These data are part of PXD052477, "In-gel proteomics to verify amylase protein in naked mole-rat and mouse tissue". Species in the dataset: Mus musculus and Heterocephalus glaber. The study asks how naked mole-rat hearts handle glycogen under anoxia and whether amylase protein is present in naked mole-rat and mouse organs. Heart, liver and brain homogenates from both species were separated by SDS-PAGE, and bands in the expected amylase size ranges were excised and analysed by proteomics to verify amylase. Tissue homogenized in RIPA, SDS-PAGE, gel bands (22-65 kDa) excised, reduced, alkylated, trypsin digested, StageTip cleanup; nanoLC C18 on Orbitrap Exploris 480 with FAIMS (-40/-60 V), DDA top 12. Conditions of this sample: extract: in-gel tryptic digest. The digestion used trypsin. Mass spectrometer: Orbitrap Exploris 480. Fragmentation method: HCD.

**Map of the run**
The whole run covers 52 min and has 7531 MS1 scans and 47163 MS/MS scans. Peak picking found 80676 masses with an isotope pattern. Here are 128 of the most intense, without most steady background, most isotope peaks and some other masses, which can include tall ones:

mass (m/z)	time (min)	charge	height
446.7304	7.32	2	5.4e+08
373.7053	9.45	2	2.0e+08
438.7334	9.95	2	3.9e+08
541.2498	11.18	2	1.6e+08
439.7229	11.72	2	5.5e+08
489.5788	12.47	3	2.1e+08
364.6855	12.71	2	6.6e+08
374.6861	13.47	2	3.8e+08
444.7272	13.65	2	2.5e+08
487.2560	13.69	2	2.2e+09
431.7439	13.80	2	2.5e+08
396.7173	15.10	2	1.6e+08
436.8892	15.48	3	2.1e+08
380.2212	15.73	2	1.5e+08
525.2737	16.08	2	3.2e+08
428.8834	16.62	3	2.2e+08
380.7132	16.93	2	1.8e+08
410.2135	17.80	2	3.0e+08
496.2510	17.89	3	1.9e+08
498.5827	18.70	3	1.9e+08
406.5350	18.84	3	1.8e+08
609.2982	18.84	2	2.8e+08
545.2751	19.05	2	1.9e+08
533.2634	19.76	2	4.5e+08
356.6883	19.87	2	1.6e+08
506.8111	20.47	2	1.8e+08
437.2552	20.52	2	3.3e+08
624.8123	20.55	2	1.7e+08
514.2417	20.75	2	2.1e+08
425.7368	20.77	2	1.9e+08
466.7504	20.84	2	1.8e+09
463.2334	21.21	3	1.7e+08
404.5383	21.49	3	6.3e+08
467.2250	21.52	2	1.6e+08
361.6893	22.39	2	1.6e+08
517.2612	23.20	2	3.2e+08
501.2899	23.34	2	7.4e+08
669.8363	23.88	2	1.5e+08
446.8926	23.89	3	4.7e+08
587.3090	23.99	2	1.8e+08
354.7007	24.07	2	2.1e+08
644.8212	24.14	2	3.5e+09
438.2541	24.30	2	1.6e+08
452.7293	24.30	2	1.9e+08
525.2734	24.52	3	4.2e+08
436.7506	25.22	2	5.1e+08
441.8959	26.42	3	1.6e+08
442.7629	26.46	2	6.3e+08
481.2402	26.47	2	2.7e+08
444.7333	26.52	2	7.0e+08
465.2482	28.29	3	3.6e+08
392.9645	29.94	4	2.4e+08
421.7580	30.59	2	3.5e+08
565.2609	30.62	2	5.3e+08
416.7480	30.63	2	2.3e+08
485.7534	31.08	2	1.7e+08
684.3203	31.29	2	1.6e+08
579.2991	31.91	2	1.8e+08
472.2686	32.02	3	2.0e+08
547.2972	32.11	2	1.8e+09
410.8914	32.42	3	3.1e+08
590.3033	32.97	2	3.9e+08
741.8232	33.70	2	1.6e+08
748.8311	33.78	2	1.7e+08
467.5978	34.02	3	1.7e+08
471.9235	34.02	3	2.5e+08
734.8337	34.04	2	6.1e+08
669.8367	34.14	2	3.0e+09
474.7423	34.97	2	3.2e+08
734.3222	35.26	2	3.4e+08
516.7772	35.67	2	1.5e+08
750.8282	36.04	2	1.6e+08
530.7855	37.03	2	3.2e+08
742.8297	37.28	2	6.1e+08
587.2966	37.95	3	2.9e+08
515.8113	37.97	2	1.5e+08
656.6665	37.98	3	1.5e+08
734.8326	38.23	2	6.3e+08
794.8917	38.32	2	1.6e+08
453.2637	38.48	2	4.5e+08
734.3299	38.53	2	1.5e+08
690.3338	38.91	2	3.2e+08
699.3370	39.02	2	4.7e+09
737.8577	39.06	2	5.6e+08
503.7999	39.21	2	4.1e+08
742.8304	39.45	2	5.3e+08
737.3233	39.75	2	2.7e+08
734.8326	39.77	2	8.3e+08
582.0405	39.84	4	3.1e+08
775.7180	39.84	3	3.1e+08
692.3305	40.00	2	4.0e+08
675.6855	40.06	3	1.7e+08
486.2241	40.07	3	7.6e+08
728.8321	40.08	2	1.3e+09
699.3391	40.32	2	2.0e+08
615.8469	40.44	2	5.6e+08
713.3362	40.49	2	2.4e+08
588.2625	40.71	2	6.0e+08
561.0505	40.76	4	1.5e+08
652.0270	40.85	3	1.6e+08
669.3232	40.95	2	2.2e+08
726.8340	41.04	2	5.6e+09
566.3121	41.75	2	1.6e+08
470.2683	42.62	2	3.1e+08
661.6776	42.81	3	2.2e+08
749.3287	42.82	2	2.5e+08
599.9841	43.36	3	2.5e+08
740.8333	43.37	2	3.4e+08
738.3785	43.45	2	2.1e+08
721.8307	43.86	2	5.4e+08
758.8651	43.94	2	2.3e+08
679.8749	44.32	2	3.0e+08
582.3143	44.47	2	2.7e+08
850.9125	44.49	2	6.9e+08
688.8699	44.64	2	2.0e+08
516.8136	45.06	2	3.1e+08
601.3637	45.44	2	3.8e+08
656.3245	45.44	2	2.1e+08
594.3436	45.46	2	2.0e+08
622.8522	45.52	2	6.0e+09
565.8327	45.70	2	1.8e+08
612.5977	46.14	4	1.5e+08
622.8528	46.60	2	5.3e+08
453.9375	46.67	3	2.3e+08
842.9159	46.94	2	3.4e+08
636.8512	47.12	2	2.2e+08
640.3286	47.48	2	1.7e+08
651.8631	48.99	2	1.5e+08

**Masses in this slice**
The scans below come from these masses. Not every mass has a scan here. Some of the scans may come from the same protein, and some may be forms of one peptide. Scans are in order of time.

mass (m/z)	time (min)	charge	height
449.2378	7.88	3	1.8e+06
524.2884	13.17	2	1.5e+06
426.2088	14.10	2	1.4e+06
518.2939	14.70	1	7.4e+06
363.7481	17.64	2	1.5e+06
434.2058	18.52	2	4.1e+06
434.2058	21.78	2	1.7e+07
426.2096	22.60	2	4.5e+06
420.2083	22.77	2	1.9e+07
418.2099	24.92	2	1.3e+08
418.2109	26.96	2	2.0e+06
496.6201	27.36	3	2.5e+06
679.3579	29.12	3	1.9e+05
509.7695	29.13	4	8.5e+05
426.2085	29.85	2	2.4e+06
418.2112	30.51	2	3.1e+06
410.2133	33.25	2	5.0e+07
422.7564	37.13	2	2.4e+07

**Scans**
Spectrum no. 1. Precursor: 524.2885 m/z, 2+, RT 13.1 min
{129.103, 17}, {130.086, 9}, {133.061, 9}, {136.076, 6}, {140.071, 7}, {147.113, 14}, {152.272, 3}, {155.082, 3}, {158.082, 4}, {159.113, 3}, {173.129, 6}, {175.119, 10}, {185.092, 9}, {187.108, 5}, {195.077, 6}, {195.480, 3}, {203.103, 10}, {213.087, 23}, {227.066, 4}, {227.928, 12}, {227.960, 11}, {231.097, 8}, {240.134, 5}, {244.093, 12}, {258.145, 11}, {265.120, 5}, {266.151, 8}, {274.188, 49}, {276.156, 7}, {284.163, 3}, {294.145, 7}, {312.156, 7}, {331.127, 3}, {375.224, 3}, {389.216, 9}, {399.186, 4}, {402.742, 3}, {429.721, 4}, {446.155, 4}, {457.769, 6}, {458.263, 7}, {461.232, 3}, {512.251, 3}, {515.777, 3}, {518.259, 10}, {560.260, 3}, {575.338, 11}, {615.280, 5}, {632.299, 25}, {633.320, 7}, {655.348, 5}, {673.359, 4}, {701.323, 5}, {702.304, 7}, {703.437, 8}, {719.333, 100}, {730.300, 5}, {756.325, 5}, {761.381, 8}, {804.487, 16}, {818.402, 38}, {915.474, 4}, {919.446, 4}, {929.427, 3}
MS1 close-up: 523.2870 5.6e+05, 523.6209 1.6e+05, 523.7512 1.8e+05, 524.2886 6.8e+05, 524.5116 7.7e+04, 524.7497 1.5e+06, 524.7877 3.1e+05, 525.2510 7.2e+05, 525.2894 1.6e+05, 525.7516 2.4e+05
Fragment assignments: 147.113 y1 +K, 276.156 y2 +E, 375.224 y3 +V, 575.338 y5 +SI, 703.437 y6 +K, 804.487 y7 +T, 402.742 y7++, 244.093 b2 +DQ, 560.260 b5 +TKS, 673.359 b6 +I, 129.103 y1-H2O, 130.086 y1-NH3, 258.145 y2-H2O, 457.769 y8-H2O++, 458.263 y8-NH3++, 227.066 b2-NH3, 655.348 b6-H2O, 515.777 precursor-NH3++
Match: DQTKSIVEK
Posterior probability: 0.99
Protein: Reticulon-3 (Rtn3, Q9ES97, Mus musculus)

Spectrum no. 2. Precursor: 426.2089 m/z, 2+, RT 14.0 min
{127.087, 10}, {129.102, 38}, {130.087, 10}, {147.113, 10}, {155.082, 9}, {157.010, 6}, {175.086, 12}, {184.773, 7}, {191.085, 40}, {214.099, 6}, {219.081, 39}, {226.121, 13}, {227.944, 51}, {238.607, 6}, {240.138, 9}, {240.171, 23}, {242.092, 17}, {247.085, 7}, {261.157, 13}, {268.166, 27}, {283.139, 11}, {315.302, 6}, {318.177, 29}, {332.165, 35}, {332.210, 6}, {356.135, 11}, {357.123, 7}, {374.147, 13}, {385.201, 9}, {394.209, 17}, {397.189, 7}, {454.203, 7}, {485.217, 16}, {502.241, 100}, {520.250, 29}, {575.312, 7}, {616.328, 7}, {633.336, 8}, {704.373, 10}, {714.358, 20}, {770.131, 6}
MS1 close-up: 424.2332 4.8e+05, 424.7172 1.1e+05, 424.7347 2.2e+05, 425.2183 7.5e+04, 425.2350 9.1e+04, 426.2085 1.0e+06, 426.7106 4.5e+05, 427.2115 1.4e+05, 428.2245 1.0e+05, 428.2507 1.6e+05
Fragment assignments: 147.113 y1 +K, 261.157 y2 +N, 318.177 y3 +G, 520.250 y4 +W[Oxidation], 633.336 y5 +I, 704.373 y6 +A, 219.081 b2 +M[Oxidation]A, 332.165 b3 +I, 129.102 y1-H2O, 130.087 y1-NH3, 502.241 y4-H2O, 155.082 b2-CH4SO, 268.166 b3-CH4SO, 191.085 a2, 394.209 precursor-CH4SO++, 374.147 int W[Oxidation]GN
Match: M[Oxidation]AIW[Oxidation]GNK
Posterior probability: 0.90
Protein: Glutathione S-transferase (LOC101707238, A0AAX6PKH4, Heterocephalus glaber)

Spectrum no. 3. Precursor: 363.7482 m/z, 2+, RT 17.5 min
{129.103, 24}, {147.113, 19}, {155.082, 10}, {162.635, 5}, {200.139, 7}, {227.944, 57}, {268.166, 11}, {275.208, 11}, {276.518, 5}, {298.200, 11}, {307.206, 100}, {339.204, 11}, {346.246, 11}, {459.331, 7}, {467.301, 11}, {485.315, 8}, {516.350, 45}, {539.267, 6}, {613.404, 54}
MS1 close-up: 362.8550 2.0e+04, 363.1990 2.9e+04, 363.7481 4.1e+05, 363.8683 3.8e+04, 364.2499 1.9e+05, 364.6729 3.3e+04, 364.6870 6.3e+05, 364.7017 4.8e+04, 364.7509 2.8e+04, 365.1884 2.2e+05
Fragment assignments: 147.113 y1 +K, 275.208 y2 +K, 346.246 y3 +A, 459.331 y4 +I, 516.350 y5 +G, 613.404 y6 +P, 307.206 y6++, 268.166 b3 +LPG, 129.103 y1-H2O, 155.082 int PG, 200.139 int AK, 339.204 int PGIA, 467.301 int PGIAK
Match: LPGIAKK
Posterior probability: 0.99
Protein: Reticulon-3 (Rtn3, Q9ES97, Mus musculus)

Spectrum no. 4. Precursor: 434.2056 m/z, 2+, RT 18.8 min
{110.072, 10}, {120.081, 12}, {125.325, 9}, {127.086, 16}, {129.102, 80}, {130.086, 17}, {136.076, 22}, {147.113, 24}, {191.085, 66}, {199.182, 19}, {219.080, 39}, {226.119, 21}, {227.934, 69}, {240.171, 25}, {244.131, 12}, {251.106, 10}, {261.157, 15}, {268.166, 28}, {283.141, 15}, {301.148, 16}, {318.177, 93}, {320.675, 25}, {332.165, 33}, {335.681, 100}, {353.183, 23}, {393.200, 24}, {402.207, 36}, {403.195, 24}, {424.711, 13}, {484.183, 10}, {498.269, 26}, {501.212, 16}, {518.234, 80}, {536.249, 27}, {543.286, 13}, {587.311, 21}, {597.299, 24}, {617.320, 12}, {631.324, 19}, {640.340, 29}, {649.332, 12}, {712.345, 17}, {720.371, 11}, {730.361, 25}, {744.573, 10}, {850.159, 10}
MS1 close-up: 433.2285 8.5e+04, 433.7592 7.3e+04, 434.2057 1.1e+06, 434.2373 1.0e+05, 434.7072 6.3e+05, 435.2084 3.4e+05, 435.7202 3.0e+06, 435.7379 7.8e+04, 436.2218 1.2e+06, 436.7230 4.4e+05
Relative to scan 2, this peptide measures about 15.99 Da heavier. Shared peaks include scan 2's b2, b3, y1, y2 and y3. Shifted by that mass: that scan's y4 to 536.249, y5 to 649.332, y6 to 720.371.
Fragment assignments: 147.113 y1 +K, 261.157 y2 +N, 318.177 y3 +G, 536.249 y4 +W[Dioxidation], 649.332 y5 +I, 720.371 y6 +A, 219.080 b2 +M[Oxidation]A, 332.165 b3 +I, 129.102 y1-H2O, 130.086 y1-NH3, 244.131 y2-NH3, 301.148 y3-NH3, 518.234 y4-H2O, 268.166 b3-CH4SO, 191.085 a2, 402.207 precursor-CH4SO++
Match: M[Oxidation]AIW[Dioxidation]GNK
Posterior probability: 0.90
Protein: Glutathione S-transferase (LOC101707238, A0AAX6PKH4, Heterocephalus glaber)

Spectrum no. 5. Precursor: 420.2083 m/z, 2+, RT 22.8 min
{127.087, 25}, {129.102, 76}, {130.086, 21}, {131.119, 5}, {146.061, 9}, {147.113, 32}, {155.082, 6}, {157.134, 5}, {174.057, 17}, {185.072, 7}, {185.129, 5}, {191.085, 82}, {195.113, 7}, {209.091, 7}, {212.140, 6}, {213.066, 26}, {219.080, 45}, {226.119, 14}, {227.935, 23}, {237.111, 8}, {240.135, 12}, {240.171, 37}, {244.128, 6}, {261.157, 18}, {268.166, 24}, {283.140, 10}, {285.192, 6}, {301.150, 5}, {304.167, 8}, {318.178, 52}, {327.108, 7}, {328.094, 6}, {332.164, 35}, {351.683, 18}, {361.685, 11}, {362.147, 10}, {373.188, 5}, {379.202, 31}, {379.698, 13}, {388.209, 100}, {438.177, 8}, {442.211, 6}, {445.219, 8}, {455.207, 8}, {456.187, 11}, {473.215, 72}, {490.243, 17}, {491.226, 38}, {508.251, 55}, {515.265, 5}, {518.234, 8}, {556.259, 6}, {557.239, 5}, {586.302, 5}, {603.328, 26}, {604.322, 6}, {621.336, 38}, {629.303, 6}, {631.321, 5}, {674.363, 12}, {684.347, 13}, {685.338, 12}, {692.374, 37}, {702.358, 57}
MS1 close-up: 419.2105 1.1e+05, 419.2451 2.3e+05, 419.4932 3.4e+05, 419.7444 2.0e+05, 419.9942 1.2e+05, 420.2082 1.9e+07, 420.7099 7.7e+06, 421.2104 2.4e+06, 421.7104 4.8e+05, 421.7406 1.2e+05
Compared with scan 2, the neutral mass is about 12.00 Da lighter. The peaks in common include scan 2's b2, b3, y1, y2 and y3. Moved by the same mass: scan 2's y4 to 508.251, y5 to 621.336, y6 to 692.374.
Fragment assignments: 147.113 y1 +K, 261.157 y2 +N, 318.178 y3 +G, 508.251 y4 +W[Trp->Kynurenin], 621.336 y5 +I, 692.374 y6 +A, 219.080 b2 +M[Oxidation]A, 332.164 b3 +I, 129.102 y1-H2O, 130.086 y1-NH3, 244.128 y2-NH3, 301.150 y3-NH3, 490.243 y4-H2O, 491.226 y4-NH3, 155.082 b2-CH4SO, 268.166 b3-CH4SO, 515.265 b5-CH4SO, 629.303 b6-CH4SO, 191.085 a2, 304.167 a3, 388.209 precursor-CH4SO++, 362.147 int W[Trp->Kynurenin]GN
Match: M[Oxidation]AIW[Trp->Kynurenin]GNK
Posterior probability: 0.90
Protein: Glutathione S-transferase (LOC101707238, A0AAX6PKH4, Heterocephalus glaber)

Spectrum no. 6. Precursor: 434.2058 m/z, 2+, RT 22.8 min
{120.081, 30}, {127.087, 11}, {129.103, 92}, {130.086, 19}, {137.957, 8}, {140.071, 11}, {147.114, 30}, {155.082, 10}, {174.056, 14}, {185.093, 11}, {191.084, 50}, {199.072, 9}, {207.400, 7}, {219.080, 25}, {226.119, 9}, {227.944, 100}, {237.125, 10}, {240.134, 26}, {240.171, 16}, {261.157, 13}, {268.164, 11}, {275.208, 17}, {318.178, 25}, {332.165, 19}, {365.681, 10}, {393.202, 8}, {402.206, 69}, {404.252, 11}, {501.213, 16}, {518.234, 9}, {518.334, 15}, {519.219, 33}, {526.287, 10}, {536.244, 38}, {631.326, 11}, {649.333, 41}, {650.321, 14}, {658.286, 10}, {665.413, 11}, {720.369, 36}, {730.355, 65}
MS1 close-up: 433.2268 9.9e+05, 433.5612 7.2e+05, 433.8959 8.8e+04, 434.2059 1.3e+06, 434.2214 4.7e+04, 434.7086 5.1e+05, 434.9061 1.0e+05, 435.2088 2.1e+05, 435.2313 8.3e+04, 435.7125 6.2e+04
Same precursor as scan 4, but 4 min later. The peaks in common include that scan's b2, b3, y1, y2, y3, y4, y5 and y6.
Fragment assignments: 147.114 y1 +K, 261.157 y2 +N, 318.178 y3 +G, 536.244 y4 +W[Dioxidation], 649.333 y5 +I, 720.369 y6 +A, 219.080 b2 +M[Oxidation]A, 332.165 b3 +I, 129.103 y1-H2O, 130.086 y1-NH3, 518.234 y4-H2O, 519.219 y4-NH3, 155.082 b2-CH4SO, 268.164 b3-CH4SO, 191.084 a2, 402.206 precursor-CH4SO++
Match: M[Oxidation]AIW[Dioxidation]GNK
Posterior probability: 0.90
Protein: Glutathione S-transferase (LOC101707238, A0AAX6PKH4, Heterocephalus glaber)

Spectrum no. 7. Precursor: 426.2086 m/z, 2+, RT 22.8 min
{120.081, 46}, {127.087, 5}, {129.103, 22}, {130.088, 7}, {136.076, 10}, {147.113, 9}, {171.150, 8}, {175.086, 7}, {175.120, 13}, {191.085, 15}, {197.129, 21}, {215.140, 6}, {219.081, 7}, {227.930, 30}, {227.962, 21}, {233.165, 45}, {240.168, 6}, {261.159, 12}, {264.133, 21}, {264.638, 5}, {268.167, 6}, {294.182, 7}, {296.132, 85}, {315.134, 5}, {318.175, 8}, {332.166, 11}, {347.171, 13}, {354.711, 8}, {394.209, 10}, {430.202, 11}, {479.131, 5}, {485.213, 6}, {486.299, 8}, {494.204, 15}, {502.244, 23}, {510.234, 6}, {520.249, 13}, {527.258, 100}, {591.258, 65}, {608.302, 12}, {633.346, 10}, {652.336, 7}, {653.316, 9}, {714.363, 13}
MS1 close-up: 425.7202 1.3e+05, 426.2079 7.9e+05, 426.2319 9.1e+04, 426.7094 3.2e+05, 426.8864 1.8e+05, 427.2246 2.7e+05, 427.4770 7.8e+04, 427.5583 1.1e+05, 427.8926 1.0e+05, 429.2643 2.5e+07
The same precursor as scan 2, but 9 min later. Recurring here: that scan's b2, b3, y1, y2, y3, y4 and y5.
Fragment assignments: 147.113 y1 +K, 261.159 y2 +N, 318.175 y3 +G, 520.249 y4 +W[Oxidation], 633.346 y5 +I, 219.081 b2 +M[Oxidation]A, 332.166 b3 +I, 591.258 b5 +W[Oxidation]G, 129.103 y1-H2O, 130.088 y1-NH3, 502.244 y4-H2O, 268.167 b3-CH4SO, 191.085 a2, 394.209 precursor-CH4SO++
Match: M[Oxidation]AIW[Oxidation]GNK
Posterior probability: 0.90
Protein: Glutathione S-transferase (LOC101707238, A0AAX6PKH4, Heterocephalus glaber)

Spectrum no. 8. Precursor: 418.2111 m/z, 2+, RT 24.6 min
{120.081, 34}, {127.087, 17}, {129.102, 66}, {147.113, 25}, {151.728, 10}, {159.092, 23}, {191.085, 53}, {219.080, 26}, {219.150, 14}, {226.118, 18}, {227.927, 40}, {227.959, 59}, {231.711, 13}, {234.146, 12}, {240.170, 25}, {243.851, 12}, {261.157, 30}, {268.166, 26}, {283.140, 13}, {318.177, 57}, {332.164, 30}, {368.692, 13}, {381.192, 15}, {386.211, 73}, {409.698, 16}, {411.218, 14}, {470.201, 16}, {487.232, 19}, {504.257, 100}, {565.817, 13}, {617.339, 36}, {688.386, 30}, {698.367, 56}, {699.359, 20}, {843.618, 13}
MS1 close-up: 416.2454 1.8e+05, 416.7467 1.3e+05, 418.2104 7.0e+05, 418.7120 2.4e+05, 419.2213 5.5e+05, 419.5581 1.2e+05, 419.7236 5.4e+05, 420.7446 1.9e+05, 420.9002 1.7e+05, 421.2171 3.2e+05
Relative to scan 7, the neutral mass is about 16.00 Da lighter. Shared peaks include that scan's b2, b3, y1, y2 and y3. Moved by the same mass: scan 7's y4 to 504.257, y5 to 617.339.
Fragment assignments: 147.113 y1 +K, 261.157 y2 +N, 318.177 y3 +G, 504.257 y4 +W, 617.339 y5 +I, 219.080 b2 +M[Oxidation]A, 332.164 b3 +I, 129.102 y1-H2O, 487.232 y4-NH3, 268.166 b3-CH4SO, 191.085 a2, 386.211 precursor-CH4SO++, 409.698 precursor-NH3++, 159.092 imm(W)
Match: M[Oxidation]AIWGNK
Posterior probability: 0.99
Protein: Glutathione S-transferase (LOC101707238, A0AAX6PKH4, Heterocephalus glaber)

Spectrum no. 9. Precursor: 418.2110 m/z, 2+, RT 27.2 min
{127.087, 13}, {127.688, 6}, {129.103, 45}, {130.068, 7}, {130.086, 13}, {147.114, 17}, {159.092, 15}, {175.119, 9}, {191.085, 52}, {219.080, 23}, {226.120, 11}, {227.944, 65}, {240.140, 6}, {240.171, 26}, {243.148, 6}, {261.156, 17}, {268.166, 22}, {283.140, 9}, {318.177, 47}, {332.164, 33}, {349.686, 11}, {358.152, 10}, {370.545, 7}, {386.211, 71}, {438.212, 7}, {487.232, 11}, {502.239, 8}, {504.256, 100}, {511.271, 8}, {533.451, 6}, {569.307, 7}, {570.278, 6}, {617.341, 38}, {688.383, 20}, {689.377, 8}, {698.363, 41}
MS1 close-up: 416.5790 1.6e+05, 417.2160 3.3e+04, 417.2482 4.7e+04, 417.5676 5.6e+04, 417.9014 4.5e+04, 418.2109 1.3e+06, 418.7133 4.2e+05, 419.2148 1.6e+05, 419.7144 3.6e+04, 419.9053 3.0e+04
The same precursor as scan 8, but 3 min later. The peaks in common include that scan's b2, b3, y1, y2, y3, y4 and y5.
Fragment assignments: 147.114 y1 +K, 261.156 y2 +N, 318.177 y3 +G, 504.256 y4 +W, 617.341 y5 +I, 688.383 y6 +A, 219.080 b2 +M[Oxidation]A, 332.164 b3 +I, 129.103 y1-H2O, 130.086 y1-NH3, 487.232 y4-NH3, 268.166 b3-CH4SO, 191.085 a2, 386.211 precursor-CH4SO++, 358.152 int WGN, 159.092 imm(W)
Match: M[Oxidation]AIWGNK
Posterior probability: 0.99
Protein: Glutathione S-transferase (LOC101707238, A0AAX6PKH4, Heterocephalus glaber)

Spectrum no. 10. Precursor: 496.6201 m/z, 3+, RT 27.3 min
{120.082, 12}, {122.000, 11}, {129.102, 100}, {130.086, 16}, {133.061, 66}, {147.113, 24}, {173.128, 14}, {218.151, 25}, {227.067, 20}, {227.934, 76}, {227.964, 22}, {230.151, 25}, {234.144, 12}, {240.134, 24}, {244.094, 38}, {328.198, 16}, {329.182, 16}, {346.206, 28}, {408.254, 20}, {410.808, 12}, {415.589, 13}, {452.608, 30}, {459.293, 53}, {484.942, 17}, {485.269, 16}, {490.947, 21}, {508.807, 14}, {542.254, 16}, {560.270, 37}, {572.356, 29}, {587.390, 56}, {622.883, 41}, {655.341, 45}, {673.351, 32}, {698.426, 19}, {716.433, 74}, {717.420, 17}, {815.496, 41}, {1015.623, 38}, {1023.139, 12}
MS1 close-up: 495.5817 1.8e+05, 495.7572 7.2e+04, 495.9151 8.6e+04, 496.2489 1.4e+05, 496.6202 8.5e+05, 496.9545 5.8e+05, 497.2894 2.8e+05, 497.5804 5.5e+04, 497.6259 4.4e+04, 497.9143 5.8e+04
Against scan 1, the neutral mass is about 440.28 Da heavier. Recurring here: that scan's b2, b5, b6 and y1. Shifted by that mass, divided by the ion's charge: that scan's y2 to 716.433 (y6 here), y3 to 815.496 (y7 here), y5 to 1015.623 (y9 here), y7++ to 622.883 (y11++ here).
Fragment assignments: 147.113 y1 +K, 218.151 y2 +A, 346.206 y3 +Q, 459.293 y4 +I, 230.151 y4++, 587.390 y5 +K, 716.433 y6 +E, 815.496 y7 +V, 408.254 y7++, 1015.623 y9 +SI, 572.356 y10++ +K, 622.883 y11++ +T, 415.589 y11+++, 244.094 b2 +DQ, 560.270 b5 +TKS, 673.351 b6 +I, 129.102 y1-H2O, 130.086 y1-NH3, 328.198 y3-H2O, 329.182 y3-NH3, 698.426 y6-H2O, 227.067 b2-NH3, 542.254 b5-H2O, 655.341 b6-H2O, 490.947 precursor-NH3+++
Match: DQTKSIVEKIQAK
Posterior probability: 0.99
Protein: Reticulon-3 (Rtn3, Q9ES97, Mus musculus)

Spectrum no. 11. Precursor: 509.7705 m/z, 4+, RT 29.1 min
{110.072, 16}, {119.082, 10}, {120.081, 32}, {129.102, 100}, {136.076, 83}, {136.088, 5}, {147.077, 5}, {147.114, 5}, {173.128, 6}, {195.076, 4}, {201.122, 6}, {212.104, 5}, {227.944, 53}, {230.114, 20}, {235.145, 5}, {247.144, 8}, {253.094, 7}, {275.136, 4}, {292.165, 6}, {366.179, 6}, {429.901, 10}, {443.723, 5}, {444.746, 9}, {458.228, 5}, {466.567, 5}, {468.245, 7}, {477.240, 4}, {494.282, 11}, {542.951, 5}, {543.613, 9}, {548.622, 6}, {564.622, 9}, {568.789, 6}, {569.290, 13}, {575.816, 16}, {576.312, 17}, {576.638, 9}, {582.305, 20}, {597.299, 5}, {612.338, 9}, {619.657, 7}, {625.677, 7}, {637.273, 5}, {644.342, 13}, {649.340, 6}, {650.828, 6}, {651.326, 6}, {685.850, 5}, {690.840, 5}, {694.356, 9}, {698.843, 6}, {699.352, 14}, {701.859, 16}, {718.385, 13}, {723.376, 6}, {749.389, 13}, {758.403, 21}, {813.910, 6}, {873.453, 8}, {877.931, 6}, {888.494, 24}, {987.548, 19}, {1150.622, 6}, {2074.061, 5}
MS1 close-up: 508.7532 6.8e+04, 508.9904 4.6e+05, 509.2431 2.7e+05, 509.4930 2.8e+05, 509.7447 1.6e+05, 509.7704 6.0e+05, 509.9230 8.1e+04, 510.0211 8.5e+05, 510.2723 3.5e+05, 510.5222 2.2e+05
Fragment assignments: 147.114 y1 +K, 718.385 y6, 888.494 y8 +GI, 444.746 y8++, 987.548 y9 +V, 494.282 y9++, 1150.622 y10 +Y, 575.816 y10++, 644.342 y11++ +H, 429.901 y11+++, 701.859 y12++ +D, 468.245 y12+++, 758.403 y13++ +I, 548.622 y14+++ +Q, 582.305 y15+++ +T, 292.165 b2 +YK, 749.389 b6, 443.723 b7++ +H, 129.102 y1-H2O, 813.910 y14-NH3++, 275.136 b2-NH3, 650.828 b11-H2O++, 651.326 b11-NH3++, 212.104 int TQ-H2O, 230.114 int TQ, 253.094 int DH, 366.179 int IDH, 458.228 int TQID, 110.072 imm(H), 136.076 imm(Y)
Match: YKTQIDHYVGIARDQTK
Posterior probability: 0.99
Protein: Reticulon-3 (Rtn3, Q9ES97, Mus musculus)

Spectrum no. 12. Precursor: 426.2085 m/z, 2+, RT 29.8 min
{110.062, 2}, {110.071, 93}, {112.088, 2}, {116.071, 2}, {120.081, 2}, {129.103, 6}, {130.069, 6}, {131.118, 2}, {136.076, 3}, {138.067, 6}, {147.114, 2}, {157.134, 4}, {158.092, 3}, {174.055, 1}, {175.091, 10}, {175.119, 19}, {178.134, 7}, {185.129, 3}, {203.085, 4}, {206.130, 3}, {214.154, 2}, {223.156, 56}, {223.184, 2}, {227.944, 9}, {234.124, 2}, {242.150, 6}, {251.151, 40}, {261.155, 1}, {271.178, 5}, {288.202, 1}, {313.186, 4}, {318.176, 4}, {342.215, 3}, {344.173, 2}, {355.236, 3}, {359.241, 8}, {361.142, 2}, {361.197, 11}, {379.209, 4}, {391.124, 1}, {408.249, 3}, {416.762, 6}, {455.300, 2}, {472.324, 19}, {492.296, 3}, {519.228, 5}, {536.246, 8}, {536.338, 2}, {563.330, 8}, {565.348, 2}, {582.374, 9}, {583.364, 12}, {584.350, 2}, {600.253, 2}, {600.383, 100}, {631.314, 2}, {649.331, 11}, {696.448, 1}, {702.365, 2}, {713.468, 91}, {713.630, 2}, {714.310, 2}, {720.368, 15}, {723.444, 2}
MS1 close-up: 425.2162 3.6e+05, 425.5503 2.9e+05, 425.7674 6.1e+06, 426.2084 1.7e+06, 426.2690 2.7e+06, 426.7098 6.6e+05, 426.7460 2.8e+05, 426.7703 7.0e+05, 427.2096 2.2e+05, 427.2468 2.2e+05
Fragment assignments: 147.114 y1 +K, 261.155 y2 +N, 318.176 y3 +G, 536.246 y4 +W[Dioxidation], 649.331 y5 +I, 720.368 y6 +A, 203.085 b2 +MA, 129.103 y1-H2O, 175.091 a2
Match: MAIW[Dioxidation]GNK
Posterior probability: 0.40
Close rivals: anything else (prob. 0.60)
Protein: Glutathione S-transferase (LOC101707238, A0AAX6PKH4, Heterocephalus glaber), if the peptide is right

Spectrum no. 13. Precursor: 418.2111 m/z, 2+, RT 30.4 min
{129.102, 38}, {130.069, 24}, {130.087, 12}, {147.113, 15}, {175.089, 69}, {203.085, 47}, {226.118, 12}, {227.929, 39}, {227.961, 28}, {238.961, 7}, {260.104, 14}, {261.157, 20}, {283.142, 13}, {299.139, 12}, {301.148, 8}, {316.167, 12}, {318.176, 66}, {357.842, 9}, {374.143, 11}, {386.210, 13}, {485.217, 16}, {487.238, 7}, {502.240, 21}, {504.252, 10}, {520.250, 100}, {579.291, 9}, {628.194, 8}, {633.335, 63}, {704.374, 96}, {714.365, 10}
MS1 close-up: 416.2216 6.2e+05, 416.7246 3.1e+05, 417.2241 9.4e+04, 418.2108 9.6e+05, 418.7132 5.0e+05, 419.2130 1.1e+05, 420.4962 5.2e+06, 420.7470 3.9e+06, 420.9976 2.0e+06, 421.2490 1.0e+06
Same precursor as scan 8, but 6 min later. A modification may sit on another residue here, which would move the fragments between the two sites. Recurring here: that scan's y1, y2 and y3.
Fragment assignments: 147.113 y1 +K, 261.157 y2 +N, 318.176 y3 +G, 520.250 y4 +W[Oxidation], 633.335 y5 +I, 704.374 y6 +A, 203.085 b2 +MA, 316.167 b3 +I, 129.102 y1-H2O, 130.087 y1-NH3, 301.148 y3-NH3, 502.240 y4-H2O, 175.089 a2, 260.104 int W[Oxidation]G, 374.143 int W[Oxidation]GN
Match: MAIW[Oxidation]GNK
Posterior probability: 0.75
Close rivals: anything else (prob. 0.25)
Protein: Glutathione S-transferase (LOC101707238, A0AAX6PKH4, Heterocephalus glaber), if the peptide is right

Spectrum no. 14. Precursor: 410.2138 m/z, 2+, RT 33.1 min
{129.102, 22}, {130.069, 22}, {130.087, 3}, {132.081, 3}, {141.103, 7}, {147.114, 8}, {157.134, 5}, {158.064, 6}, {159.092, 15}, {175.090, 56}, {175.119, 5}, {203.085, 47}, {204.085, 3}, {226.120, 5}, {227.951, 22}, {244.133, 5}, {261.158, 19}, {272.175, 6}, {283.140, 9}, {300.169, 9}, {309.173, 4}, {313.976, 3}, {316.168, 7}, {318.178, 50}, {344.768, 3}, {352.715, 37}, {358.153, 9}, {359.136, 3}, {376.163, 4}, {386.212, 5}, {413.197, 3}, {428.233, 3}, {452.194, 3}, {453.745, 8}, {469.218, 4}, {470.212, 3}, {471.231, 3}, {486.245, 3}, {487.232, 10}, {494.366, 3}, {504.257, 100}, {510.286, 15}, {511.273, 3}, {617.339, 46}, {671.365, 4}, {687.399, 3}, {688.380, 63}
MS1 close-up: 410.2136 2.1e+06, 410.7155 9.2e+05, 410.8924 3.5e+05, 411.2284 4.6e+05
Compared with scan 9, this peptide measures about 15.99 Da lighter. Recurring here: scan 9's y1, y2, y3, y4, y5 and y6. Moved by the same mass: scan 9's b2 to 203.085, b3 to 316.168.
Fragment assignments: 147.114 y1 +K, 261.158 y2 +N, 318.178 y3 +G, 504.257 y4 +W, 617.339 y5 +I, 309.173 y5++, 688.380 y6 +A, 203.085 b2 +MA, 316.168 b3 +I, 129.102 y1-H2O, 130.087 y1-NH3, 244.133 y2-NH3, 300.169 y3-H2O, 486.245 y4-H2O, 487.232 y4-NH3, 175.090 a2, 358.153 int WGN, 428.233 int AIWG, 159.092 imm(W)
Match: MAIWGNK
Posterior probability: 0.99
Protein: Glutathione S-transferase (LOC101707238, A0AAX6PKH4, Heterocephalus glaber)

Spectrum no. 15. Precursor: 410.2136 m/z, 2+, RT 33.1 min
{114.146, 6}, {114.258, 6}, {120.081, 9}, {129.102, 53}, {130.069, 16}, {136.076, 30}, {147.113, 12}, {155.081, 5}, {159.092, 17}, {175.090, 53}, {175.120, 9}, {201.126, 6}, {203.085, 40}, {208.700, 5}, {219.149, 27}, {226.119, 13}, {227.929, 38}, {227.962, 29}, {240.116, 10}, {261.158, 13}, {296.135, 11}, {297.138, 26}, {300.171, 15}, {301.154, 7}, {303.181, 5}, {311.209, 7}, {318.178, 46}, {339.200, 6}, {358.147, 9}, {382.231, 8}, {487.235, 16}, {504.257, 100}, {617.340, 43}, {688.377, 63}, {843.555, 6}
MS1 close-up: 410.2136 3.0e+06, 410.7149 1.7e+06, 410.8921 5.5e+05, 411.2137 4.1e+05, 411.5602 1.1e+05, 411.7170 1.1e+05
Same precursor as scan 14 and at about the same time. Recurring here: scan 14's b2, y1, y2, y3, y4, y5 and y6.
Fragment assignments: 147.113 y1 +K, 261.158 y2 +N, 318.178 y3 +G, 504.257 y4 +W, 617.340 y5 +I, 688.377 y6 +A, 203.085 b2 +MA, 129.102 y1-H2O, 301.154 y3-NH3, 487.235 y4-NH3, 175.090 a2, 300.171 int IW, 159.092 imm(W)
Match: MAIWGNK
Posterior probability: 0.99
Protein: Glutathione S-transferase (LOC101707238, A0AAX6PKH4, Heterocephalus glaber)

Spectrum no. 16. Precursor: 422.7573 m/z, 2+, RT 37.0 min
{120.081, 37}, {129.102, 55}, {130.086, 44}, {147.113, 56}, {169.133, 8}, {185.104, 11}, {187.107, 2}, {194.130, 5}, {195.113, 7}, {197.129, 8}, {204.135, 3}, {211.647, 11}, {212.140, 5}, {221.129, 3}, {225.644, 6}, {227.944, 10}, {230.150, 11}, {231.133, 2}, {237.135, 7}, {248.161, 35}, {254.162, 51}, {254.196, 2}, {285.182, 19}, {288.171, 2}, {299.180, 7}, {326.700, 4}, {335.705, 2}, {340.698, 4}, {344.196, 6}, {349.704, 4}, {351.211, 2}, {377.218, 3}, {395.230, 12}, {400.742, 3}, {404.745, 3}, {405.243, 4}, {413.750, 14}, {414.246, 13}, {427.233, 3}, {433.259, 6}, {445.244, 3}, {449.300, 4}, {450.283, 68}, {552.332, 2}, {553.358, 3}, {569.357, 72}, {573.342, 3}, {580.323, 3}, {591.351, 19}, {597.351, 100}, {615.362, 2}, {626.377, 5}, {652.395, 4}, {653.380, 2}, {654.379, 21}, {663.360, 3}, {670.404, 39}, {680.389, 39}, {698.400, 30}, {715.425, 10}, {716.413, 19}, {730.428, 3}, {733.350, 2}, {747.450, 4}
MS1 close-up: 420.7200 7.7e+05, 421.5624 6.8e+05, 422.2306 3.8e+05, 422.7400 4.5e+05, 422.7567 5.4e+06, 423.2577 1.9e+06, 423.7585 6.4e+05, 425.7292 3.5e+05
Fragment assignments: 147.113 y1 +K, 248.161 y2 +T, 395.230 y3 +F, 591.351 y5 +PV, 747.450 y6 +R, 254.162 b2 +PR, 351.211 b3 +P, 450.283 b4 +V, 225.644 b4++, 597.351 b5 +F, 299.180 b5++, 698.400 b6 +T, 349.704 b6++, 129.102 y1-H2O, 130.086 y1-NH3, 230.150 y2-H2O, 231.133 y2-NH3, 377.218 y3-H2O, 573.342 y5-H2O, 730.428 y6-NH3, 237.135 b2-NH3, 433.259 b4-NH3, 580.323 b5-NH3, 680.389 b6-H2O, 340.698 b6-H2O++, 569.357 a5, 670.404 a6, 413.750 precursor-H2O++, 414.246 precursor-NH3++, 169.133 int PV-CO, 197.129 int PV, 344.196 int PVF, 445.244 int PVFT, 120.081 imm(F)
Match: PRPVFTK
Posterior probability: 0.99
Protein: Glutathione S-transferase (LOC101707238, A0AAX6PKH4, Heterocephalus glaber)

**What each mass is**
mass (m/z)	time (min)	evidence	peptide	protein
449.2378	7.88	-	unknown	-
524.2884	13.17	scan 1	DQTKSIVEK	Rtn3
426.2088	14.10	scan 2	M[Oxidation]AIW[Oxidation]GNK	Glutathione S-transferase (A0AAX6PKH4)
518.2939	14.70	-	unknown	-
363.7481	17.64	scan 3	LPGIAKK	Rtn3
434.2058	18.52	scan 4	M[Oxidation]AIW[Dioxidation]GNK	Glutathione S-transferase (A0AAX6PKH4)
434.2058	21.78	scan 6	M[Oxidation]AIW[Dioxidation]GNK	Glutathione S-transferase (A0AAX6PKH4)
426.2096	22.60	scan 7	M[Oxidation]AIW[Oxidation]GNK	Glutathione S-transferase (A0AAX6PKH4)
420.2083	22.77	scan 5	M[Oxidation]AIW[Trp->Kynurenin]GNK	Glutathione S-transferase (A0AAX6PKH4)
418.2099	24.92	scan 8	M[Oxidation]AIWGNK	Glutathione S-transferase (A0AAX6PKH4)
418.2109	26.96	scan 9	M[Oxidation]AIWGNK	Glutathione S-transferase (A0AAX6PKH4)
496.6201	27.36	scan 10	DQTKSIVEKIQAK	Rtn3
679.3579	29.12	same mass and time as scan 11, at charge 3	YKTQIDHYVGIARDQTK	Rtn3
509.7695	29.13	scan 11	YKTQIDHYVGIARDQTK	Rtn3
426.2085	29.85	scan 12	MAIW[Dioxidation]GNK (only a guess)	Glutathione S-transferase (A0AAX6PKH4), if the peptide is right
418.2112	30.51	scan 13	MAIW[Oxidation]GNK (uncertain)	Glutathione S-transferase (A0AAX6PKH4), if the peptide is right
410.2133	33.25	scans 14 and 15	MAIWGNK	Glutathione S-transferase (A0AAX6PKH4)
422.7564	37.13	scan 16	PRPVFTK	Glutathione S-transferase (A0AAX6PKH4)

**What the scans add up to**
- Scans 1, 3, 10 and 11: 4 peptides of Reticulon-3 (Rtn3, Q9ES97, Mus musculus). These scans cover residues 929-961 of its 964 residues.
- Scans 2, 4, 5, 6, 7, 8, 9, 14, 15 and 16: 2 peptides of Glutathione S-transferase (LOC101707238, A0AAX6PKH4, Heterocephalus glaber). These scans cover residues 205-218 of its 218 residues. Scans 12 and 13 may belong here too.